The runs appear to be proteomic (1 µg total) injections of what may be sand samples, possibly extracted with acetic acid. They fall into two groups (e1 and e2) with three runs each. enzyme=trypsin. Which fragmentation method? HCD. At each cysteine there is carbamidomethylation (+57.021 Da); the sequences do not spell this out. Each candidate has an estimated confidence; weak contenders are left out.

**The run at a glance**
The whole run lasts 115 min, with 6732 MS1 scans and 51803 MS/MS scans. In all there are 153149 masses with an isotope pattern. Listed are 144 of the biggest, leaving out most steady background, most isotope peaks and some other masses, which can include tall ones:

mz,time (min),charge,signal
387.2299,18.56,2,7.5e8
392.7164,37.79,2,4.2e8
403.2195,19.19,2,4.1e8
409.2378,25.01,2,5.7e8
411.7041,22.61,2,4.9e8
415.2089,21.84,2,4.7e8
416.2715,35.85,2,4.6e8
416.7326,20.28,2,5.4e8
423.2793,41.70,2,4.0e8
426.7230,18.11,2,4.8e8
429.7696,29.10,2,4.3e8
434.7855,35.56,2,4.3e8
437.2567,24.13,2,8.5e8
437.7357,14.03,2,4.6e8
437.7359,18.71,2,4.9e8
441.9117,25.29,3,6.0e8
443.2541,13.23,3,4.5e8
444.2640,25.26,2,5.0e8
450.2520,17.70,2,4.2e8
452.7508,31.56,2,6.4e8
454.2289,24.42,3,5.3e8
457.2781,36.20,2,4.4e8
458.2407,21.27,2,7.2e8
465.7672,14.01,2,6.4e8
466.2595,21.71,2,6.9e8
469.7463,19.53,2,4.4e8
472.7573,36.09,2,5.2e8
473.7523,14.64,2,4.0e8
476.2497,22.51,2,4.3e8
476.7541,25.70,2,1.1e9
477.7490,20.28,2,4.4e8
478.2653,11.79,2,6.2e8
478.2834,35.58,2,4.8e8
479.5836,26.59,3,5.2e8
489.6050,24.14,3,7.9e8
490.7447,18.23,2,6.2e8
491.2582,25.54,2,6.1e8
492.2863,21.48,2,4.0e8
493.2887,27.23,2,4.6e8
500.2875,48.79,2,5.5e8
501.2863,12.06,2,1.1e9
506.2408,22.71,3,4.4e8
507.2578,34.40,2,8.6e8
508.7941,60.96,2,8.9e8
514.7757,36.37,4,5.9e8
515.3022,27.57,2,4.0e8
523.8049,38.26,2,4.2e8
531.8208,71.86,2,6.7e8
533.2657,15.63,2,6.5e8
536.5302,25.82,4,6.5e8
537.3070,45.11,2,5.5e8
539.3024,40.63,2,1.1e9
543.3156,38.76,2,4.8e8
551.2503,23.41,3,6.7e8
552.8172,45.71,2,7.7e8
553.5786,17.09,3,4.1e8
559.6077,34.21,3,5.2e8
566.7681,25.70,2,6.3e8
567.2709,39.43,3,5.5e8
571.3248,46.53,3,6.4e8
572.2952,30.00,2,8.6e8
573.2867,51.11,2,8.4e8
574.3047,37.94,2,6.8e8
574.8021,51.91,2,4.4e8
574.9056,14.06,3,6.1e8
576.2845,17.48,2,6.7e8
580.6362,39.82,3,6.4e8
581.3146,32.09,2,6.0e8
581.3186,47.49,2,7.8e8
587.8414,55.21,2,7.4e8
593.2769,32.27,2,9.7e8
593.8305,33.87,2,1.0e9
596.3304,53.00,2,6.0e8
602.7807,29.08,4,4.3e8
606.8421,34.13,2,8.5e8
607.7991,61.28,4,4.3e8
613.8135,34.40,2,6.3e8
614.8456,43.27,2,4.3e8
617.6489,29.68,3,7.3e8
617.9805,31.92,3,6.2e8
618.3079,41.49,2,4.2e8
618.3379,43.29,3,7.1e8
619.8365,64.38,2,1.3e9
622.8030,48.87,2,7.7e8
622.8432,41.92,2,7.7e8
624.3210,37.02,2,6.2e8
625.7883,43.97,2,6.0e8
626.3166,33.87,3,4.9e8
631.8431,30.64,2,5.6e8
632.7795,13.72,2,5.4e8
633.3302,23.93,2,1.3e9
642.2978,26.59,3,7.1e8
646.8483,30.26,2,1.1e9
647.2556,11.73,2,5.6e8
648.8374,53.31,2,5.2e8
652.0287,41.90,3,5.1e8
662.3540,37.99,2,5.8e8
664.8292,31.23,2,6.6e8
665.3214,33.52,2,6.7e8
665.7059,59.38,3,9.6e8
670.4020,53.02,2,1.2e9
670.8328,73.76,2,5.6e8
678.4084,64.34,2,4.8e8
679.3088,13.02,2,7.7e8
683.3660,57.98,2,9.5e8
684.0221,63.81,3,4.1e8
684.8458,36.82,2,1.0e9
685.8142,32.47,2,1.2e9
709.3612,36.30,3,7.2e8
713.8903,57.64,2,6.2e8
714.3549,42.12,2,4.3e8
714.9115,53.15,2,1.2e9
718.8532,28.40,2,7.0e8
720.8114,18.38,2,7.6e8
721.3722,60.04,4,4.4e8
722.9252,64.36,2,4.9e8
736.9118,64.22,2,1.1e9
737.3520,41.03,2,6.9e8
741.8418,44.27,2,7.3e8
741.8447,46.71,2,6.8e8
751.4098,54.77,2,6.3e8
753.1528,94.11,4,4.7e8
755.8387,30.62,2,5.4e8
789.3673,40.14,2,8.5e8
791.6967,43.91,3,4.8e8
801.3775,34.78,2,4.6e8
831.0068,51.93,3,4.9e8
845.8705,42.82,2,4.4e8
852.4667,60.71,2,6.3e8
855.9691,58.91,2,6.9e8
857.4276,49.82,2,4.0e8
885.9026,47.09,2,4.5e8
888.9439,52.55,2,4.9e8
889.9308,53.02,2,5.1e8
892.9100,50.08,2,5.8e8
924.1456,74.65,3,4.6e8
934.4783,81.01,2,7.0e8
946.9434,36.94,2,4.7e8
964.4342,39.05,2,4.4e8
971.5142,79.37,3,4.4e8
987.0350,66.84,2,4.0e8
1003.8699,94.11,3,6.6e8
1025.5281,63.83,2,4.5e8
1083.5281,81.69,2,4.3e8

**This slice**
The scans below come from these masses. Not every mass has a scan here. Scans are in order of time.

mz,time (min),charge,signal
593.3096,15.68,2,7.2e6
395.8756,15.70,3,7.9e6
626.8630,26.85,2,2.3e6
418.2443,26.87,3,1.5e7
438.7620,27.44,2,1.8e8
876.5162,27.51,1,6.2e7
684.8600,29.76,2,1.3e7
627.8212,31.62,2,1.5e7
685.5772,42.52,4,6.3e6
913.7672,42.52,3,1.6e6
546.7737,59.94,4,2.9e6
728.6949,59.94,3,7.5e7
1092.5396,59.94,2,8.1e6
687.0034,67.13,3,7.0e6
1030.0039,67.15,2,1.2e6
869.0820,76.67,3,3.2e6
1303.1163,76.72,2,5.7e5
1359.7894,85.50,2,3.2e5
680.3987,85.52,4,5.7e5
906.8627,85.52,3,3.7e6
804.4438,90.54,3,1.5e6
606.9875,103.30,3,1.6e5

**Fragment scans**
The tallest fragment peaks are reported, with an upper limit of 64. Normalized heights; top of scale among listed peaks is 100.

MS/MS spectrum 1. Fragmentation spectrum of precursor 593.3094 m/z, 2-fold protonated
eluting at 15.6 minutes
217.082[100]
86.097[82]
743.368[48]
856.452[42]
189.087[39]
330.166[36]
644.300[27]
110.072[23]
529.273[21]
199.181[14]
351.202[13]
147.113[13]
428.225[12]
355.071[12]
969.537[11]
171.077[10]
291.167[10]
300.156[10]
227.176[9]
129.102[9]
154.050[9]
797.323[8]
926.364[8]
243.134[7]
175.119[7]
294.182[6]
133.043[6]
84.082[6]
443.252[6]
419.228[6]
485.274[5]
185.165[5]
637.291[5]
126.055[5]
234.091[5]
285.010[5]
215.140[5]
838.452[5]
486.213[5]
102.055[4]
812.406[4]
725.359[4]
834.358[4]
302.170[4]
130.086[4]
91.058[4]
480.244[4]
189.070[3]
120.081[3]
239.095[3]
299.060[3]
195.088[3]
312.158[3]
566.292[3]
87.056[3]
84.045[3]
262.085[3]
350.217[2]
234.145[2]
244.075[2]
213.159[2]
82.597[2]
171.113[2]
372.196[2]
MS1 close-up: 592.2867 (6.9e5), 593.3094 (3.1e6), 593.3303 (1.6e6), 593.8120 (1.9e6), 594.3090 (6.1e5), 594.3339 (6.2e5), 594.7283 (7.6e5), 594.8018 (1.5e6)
Assigned peaks:
y1 147.113
y2 234.145
y3 291.167
y4 428.225
y5 529.273
y6 644.300
y7 743.368
y8 856.452
y9 969.537
y9++ 485.274
b2 217.082
b3 330.166
b4 443.252
y1-H2O 129.102
y1-NH3 130.086
y7-H2O 725.359
b3-H2O 312.158
a2 189.087
a3 302.170
int LV-CO 185.165
int HG 195.088
int IL-CO 199.181
int LV 213.159
int EI-CO 215.140
int IL 227.176
int EI 243.134
immonium E-H2O 84.045
immonium K-NH3 84.082
immonium L/I 86.097
immonium E 102.055
immonium H 110.072
Proposed peptide: SEILVDTHGSK
Reliability: near certain, 99%
Other possibilities: none in contention

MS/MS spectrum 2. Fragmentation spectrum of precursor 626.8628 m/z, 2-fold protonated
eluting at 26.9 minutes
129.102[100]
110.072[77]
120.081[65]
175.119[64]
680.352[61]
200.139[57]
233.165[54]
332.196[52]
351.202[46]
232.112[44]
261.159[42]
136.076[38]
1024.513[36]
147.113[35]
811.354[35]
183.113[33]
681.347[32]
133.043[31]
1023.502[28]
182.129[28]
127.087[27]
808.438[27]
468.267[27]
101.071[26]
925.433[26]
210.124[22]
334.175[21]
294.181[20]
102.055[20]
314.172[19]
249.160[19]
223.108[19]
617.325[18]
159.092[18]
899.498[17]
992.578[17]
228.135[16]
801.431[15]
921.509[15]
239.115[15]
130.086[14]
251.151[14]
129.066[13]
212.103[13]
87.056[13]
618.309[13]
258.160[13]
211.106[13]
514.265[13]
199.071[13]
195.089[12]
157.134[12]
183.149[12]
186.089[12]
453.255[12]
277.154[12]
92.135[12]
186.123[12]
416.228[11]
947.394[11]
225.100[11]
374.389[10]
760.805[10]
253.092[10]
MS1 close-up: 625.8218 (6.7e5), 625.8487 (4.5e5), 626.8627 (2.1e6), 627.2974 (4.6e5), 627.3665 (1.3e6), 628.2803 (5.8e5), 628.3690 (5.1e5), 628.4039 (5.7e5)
Assigned peaks:
y1 175.119
y4 468.267
y6 680.352
y7 808.438
y8 921.509
y9 992.578
b2 261.159
b3 332.196
a2 233.165
immonium H 110.072
immonium F 120.081
Proposed peptide: FIAIKPDGVHR
Reliability: near certain, 99%
Other possibilities: none in contention

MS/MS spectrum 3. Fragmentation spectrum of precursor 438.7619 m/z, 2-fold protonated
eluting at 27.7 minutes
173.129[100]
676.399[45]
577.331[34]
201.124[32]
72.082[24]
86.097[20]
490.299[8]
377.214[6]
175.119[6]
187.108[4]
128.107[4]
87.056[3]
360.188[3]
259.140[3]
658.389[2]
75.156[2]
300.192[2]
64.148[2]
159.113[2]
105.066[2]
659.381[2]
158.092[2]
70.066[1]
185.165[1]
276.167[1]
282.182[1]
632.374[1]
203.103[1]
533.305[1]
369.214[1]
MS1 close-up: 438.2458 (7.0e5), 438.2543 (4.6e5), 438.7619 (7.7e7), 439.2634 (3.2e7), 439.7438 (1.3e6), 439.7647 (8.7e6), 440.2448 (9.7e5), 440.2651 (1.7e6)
Assigned peaks:
y1 175.119
y2 276.167
y3 377.214
y4 490.299
y5 577.331
y6 676.399
b2 201.124
b3 300.192
y1-NH3 158.092
y2-NH3 259.140
y3-NH3 360.188
y6-H2O 658.389
b3-H2O 282.182
b4-H2O 369.214
a2 173.129
int VS-CO 159.113
int VS 187.108
int TT 203.103
immonium V 72.082
immonium L/I 86.097
Proposed peptide: SIVSLTTR
Reliability: near certain, 99%
Other possibilities: none in contention

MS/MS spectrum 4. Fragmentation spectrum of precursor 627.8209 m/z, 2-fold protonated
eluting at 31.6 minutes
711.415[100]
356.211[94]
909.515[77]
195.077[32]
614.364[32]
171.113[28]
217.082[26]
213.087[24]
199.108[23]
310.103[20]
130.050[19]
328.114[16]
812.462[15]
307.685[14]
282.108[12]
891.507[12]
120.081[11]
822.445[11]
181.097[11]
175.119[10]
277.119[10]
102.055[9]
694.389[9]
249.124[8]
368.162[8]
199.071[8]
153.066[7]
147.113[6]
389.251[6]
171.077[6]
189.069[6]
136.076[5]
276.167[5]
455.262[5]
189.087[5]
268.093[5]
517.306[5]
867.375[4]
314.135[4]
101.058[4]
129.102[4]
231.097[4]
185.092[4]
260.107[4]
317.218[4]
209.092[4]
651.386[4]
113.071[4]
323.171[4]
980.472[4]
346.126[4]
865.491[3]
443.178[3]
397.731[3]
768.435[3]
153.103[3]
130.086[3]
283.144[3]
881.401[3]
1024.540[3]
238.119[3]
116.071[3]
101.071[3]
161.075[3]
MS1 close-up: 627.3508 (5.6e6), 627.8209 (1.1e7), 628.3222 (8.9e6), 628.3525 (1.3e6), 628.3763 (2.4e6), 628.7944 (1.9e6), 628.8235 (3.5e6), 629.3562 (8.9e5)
Assigned peaks:
y1 175.119
y2 276.167
y3 389.251
y4 517.306
y5 614.364
y5++ 307.685
y6 711.415
y6++ 356.211
y7 812.462
y8 909.515
y8++ 455.262
y9 1024.540
b1 130.050
b2 231.097
b3 346.126
b4 443.178
y6-NH3 694.389
y7-H2O++ 397.731
y8-H2O 891.507
b2-H2O 213.087
b3-H2O 328.114
a1 102.055
int PT-CO 171.113
int PT-H2O 181.097
int TD-CO 189.087
int TD-H2O 199.071
int PT 199.108
int TD 217.082
int TDP 314.135
int PPQ 323.171
immonium Q 101.071
Proposed peptide: (+42.01)-STDPTPPQLTR
Reliability: near certain, 99%
Other possibilities: none in contention

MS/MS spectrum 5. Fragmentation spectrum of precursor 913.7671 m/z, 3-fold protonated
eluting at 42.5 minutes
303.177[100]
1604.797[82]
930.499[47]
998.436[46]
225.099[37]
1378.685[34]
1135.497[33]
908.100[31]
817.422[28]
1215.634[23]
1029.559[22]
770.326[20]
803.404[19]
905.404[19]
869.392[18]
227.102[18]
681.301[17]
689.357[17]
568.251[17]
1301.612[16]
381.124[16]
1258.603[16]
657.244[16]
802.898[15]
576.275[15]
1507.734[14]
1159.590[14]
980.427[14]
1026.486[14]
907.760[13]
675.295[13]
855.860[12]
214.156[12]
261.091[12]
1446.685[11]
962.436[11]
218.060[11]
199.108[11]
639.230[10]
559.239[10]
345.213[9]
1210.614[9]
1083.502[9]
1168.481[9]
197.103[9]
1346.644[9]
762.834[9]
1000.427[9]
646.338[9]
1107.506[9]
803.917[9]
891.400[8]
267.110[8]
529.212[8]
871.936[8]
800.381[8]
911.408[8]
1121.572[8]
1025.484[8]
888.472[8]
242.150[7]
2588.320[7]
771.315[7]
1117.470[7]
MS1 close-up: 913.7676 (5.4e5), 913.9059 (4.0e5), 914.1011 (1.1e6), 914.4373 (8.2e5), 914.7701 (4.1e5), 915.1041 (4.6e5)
Assigned peaks:
y2 303.177
y5 576.275
y6 689.357
y7 817.422
y8 930.499
y9 1029.559
y11 1215.634
y12 1378.685
y13 1507.734
y14 1604.797
y14++ 802.898
y23++ 1301.612
b2 225.099
b6 657.244
b7 770.326
b8 869.392
b9 998.436
b10 1135.497
b10++ 568.251
b12++ 681.301
b13++ 762.834
b15++ 855.860
b16++ 905.404
y5-NH3 559.239
y7-NH3 800.381
b6-H2O 639.230
b9-H2O 980.427
b10-H2O 1117.470
a2 197.103
a10 1107.506
p-H2O+++ 907.760
p-NH3+++ 908.100
int PE-CO 199.108
int IQ-CO 214.156
int PE 227.102
int IQ 242.150
int EH 267.110
int PEYGEV 675.295
y14++ 13C 803.404
Proposed peptide: HSCNGTIVEHPEYGEVIQLTGDQR
Reliability: near certain, 99%
Other possibilities: none in contention

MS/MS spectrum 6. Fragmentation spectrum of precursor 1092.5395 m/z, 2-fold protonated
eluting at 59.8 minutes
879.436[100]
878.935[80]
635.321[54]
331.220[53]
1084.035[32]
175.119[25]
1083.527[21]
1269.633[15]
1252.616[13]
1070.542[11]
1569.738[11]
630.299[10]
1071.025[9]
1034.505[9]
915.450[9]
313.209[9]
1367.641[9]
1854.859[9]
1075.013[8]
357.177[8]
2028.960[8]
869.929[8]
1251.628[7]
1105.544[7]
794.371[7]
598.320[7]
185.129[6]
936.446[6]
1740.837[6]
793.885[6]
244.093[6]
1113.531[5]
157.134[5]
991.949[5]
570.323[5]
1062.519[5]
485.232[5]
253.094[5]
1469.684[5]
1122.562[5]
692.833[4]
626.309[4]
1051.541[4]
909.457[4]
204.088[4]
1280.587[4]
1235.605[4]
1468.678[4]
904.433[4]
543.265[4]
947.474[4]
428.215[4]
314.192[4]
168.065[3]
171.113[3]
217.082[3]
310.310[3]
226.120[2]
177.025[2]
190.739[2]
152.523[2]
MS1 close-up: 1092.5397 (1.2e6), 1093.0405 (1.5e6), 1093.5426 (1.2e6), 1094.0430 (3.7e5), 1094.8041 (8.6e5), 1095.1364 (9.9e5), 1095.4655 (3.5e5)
Assigned peaks:
y1 175.119
y2 331.220
y9 1051.541
y10 1122.562
y11 1269.633
y11++ 635.321
y12++ 692.833
y14++ 793.885
y16++ 878.935
y17++ 936.446
b2 185.129
b4 428.215
b5 485.232
b6 598.320
b9 915.450
b10 1062.519
y2-H2O 313.209
y2-NH3 314.192
y4-NH3 543.265
y5-NH3 630.299
y8-NH3 947.474
y9-NH3 1034.505
y10-NH3 1105.544
y11-H2O 1251.628
y11-NH3 1252.616
y11-H2O++ 626.309
y12-NH3 1367.641
y13-NH3 1468.678
y14-NH3 1569.738
y16-H2O++ 869.929
y17-NH3 1854.859
a2 157.134
a6 570.323
p-H2O++ 1083.527
p-NH3++ 1084.035
int GL 171.113
int TD 217.082
int QD 244.093
int LQD 357.177
y16++ 13C 879.436
y13-NH3 13C 1469.684
Proposed peptide: ALQDGLTTDFASGFISNDRR
Reliability: near certain, 99%
Other possibilities: none in contention

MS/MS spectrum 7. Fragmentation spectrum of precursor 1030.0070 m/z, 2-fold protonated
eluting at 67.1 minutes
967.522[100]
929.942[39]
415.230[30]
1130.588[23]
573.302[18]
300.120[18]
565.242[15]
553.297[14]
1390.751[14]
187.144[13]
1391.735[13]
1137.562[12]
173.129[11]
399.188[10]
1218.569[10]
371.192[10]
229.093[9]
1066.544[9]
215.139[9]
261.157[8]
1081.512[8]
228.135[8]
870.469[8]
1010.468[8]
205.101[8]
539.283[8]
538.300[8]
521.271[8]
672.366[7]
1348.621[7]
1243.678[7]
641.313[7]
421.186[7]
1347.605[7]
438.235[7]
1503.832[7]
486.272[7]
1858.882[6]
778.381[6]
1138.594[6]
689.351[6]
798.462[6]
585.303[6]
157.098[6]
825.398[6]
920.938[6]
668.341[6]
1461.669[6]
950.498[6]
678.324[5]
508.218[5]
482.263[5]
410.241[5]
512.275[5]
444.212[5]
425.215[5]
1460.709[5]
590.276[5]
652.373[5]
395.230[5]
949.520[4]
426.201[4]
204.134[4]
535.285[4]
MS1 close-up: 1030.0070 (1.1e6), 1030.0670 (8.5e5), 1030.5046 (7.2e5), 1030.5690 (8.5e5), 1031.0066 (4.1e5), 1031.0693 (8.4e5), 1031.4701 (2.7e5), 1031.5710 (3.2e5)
Assigned peaks:
y2 204.134
y3 261.157
y4 421.186
y5 508.218
y6 565.242
y7 678.324
y8 825.398
y10 1010.468
y11 1081.512
y12 1218.569
y13 1347.605
y14 1460.709
y18 1858.882
y18++ 929.942
y18-H2O++ 920.938
a2 173.129
int PSD 300.120
int PSDV 399.188
int PSDVI 512.275
int PSDVIE 641.313
Proposed peptide: SIPSDVIEHANAFLGSCGGK
Reliability: near certain, 99%
Other possibilities: none in contention
Probable co-eluting peptide: TILNGGIFLYPPTVSAPNGK [z=2] - b2 215.139, y4 415.230, y6 573.302, y7 672.366, y9 870.469, y10 967.522, y11 1130.588

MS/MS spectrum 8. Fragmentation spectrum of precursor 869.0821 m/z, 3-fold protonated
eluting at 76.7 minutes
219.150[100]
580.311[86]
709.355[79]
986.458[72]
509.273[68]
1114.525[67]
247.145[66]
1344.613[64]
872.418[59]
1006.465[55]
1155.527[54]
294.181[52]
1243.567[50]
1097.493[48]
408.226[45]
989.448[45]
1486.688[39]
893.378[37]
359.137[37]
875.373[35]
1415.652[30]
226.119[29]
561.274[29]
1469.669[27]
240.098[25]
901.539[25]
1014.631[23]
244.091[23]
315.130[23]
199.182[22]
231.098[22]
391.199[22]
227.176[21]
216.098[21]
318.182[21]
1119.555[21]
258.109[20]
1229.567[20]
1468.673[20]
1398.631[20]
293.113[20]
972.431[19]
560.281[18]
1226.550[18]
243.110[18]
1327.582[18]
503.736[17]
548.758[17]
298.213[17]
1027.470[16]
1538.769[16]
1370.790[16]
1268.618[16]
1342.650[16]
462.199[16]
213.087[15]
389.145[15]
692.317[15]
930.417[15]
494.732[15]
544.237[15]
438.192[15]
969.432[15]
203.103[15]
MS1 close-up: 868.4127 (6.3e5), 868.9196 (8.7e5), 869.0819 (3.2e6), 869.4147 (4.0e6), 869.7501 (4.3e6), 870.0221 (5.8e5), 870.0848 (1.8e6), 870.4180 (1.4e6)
Assigned peaks:
y2 294.181
y3 408.226
y4 509.273
y5 580.311
y6 709.355
y7 872.418
y8 986.458
y9 1114.525
y10 1243.567
y11 1344.613
y12 1415.652
y13 1486.688
b2 247.145
b3 318.182
b5 561.274
b6 692.317
b8 893.378
b9 1006.465
b10 1119.555
y3-NH3 391.199
y8-NH3 969.432
y9-NH3 1097.493
y9-H2O++ 548.758
y10-NH3 1226.550
y11-NH3 1327.582
y12-NH3 1398.631
y13-H2O 1468.673
y13-NH3 1469.669
b5-NH3 544.237
b8-H2O 875.373
b9-NH3 989.448
a2 219.150
int LI-CO 199.182
int TE-CO 203.103
int TE-H2O 213.087
int TN 216.098
int LI 227.176
int TE 231.098
int EQ-H2O 240.098
int QN 243.110
int EQ 258.109
int YE 293.113
int LIA 298.213
int ANE 315.130
int FANE 462.199
Proposed peptide: VFANEMNSLIAATEQNYEATNFK
Reliability: near certain, 99%
Other possibilities: none in contention

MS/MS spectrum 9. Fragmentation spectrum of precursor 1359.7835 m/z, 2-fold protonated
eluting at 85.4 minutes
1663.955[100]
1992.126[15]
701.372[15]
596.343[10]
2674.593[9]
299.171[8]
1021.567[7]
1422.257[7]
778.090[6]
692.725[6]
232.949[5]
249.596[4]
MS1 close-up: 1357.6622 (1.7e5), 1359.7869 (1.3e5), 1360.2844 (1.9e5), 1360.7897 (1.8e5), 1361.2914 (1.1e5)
Assigned peaks:
y6 701.372
y19 1992.126
b3 299.171
b16 1663.955
b6-H2O 596.343
Proposed peptide: LANITTINTLPPTLLSAGILPQMVAR
Reliability: toss-up, 60%
Other possibilities: something unlisted (toss-up, 40%)

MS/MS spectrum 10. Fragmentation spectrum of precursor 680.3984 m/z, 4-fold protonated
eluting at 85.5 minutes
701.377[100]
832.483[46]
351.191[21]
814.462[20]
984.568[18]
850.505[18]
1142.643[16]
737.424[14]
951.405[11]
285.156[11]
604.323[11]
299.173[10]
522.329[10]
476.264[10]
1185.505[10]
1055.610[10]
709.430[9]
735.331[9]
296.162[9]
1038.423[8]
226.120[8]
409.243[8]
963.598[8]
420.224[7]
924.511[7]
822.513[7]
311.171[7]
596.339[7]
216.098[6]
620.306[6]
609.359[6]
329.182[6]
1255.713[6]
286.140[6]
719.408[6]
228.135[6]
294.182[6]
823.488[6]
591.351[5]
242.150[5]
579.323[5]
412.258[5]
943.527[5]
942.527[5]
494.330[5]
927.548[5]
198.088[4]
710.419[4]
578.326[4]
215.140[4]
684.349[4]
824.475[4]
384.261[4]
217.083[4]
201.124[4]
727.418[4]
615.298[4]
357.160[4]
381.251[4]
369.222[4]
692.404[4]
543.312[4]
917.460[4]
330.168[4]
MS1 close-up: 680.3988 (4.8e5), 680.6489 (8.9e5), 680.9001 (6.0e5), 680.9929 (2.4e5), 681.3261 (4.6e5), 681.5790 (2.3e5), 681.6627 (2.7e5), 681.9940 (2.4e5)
Assigned peaks:
y4 476.264
y5 604.323
y6 701.377
y6++ 351.191
y7 814.462
y8 927.548
y9 984.568
y11 1142.643
y12 1255.713
y16++ 832.483
b3 299.173
b4 412.258
b9 942.527
b10 1055.610
y6-NH3 684.349
y16-H2O++ 823.488
b6-H2O 596.339
b7-H2O 709.430
b7-NH3 710.419
b9-H2O 924.511
a4 384.261
int NT-H2O 198.088
int LS 201.124
int IT 215.140
int NT 216.098
int PQ 226.120
int NI 228.135
int AGI 242.150
int PPT 296.162
int NIT-H2O 311.171
int NIT 329.182
int PQM 357.160
int GILP 381.251
int TLPP 409.243
int PPTLL 522.329
int PPTLLS 609.359
b9 13C 943.527
Proposed peptide: LANITTINTLPPTLLSAGILPQMVAR
Reliability: very likely, 90%
Other possibilities: none in contention

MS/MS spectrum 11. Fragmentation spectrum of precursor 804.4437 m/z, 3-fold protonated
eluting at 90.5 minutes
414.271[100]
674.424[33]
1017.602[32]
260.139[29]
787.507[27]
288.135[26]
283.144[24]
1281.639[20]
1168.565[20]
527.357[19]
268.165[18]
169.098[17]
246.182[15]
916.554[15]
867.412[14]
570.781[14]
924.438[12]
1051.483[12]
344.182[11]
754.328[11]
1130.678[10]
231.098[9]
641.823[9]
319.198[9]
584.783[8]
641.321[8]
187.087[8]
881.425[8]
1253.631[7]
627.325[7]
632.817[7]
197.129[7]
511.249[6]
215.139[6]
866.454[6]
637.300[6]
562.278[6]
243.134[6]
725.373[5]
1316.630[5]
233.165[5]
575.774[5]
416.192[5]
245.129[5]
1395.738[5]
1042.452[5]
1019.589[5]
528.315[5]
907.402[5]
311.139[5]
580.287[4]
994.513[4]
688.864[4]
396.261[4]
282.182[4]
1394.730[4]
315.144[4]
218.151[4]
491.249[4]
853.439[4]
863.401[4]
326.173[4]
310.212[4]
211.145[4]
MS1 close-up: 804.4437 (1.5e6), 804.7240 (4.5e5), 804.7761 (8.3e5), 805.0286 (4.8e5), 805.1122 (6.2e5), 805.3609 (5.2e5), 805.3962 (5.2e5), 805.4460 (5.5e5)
Assigned peaks:
y2 246.182
y4 414.271
y5 527.357
y6 674.424
y7 787.507
y8 916.554
y9 1017.602
y10 1130.678
b2 288.135
b3 416.192
b6 754.328
b7 867.412
b8 924.438
b9++ 511.249
b10 1168.565
b10++ 584.783
b11 1281.639
b11++ 641.321
b12 1394.730
y4-H2O 396.261
b8-NH3 907.402
b10-H2O++ 575.774
b11-NH3++ 632.817
b12-H2O++ 688.864
a2 260.139
int PA 169.098
int LT-H2O 197.129
int LP 211.145
int LT 215.139
int TE 231.098
int EL 243.134
int PF 245.129
int LGP 268.165
int LPA 282.182
int WQ 315.144
int LTE-H2O 326.173
int LTE 344.182
int TELF 491.249
b11++ 13C 641.823
b12 13C 1395.738
Proposed peptide: TWQSNHLGPFLLTELFLPAVK
Reliability: near certain, 99%
Other possibilities: none in contention

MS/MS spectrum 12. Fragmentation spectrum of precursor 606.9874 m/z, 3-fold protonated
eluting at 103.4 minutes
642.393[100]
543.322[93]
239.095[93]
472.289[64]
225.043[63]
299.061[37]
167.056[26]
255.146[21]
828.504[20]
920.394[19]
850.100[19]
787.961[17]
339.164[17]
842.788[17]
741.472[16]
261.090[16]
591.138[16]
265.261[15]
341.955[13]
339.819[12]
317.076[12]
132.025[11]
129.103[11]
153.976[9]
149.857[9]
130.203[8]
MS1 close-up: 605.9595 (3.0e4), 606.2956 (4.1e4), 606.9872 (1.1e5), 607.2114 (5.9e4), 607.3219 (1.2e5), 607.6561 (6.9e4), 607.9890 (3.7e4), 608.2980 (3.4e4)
Assigned peaks:
y4 472.289
y5 543.322
y6 642.393
y7 741.472
y8 828.504
y2-NH3 255.146
b4-H2O 339.164
int ME 261.090
Proposed peptide: EGGLMEIFNSVVASLPR
Reliability: very likely, 90%
Other possibilities: none in contention

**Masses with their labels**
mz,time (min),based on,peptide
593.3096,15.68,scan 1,SEILVDTHGSK
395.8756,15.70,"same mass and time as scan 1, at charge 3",SEILVDTHGSK
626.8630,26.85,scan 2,FIAIKPDGVHR
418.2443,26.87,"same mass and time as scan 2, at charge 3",FIAIKPDGVHR
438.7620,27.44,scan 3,SIVSLTTR
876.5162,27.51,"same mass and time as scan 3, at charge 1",SIVSLTTR
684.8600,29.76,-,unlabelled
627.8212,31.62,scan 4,(+42.01)-STDPTPPQLTR
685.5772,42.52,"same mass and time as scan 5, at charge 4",HSCNGTIVEHPEYGEVIQLTGDQR
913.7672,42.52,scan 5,HSCNGTIVEHPEYGEVIQLTGDQR
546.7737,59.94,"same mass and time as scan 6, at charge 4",ALQDGLTTDFASGFISNDRR
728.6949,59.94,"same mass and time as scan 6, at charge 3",ALQDGLTTDFASGFISNDRR
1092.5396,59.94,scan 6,ALQDGLTTDFASGFISNDRR
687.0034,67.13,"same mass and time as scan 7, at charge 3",SIPSDVIEHANAFLGSCGGK
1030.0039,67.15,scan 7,SIPSDVIEHANAFLGSCGGK
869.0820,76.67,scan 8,VFANEMNSLIAATEQNYEATNFK
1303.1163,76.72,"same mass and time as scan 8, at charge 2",VFANEMNSLIAATEQNYEATNFK
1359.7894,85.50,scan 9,LANITTINTLPPTLLSAGILPQMVAR (uncertain)
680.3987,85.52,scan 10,LANITTINTLPPTLLSAGILPQMVAR
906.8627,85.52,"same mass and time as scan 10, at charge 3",LANITTINTLPPTLLSAGILPQMVAR
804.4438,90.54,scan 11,TWQSNHLGPFLLTELFLPAVK
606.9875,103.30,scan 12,EGGLMEIFNSVVASLPR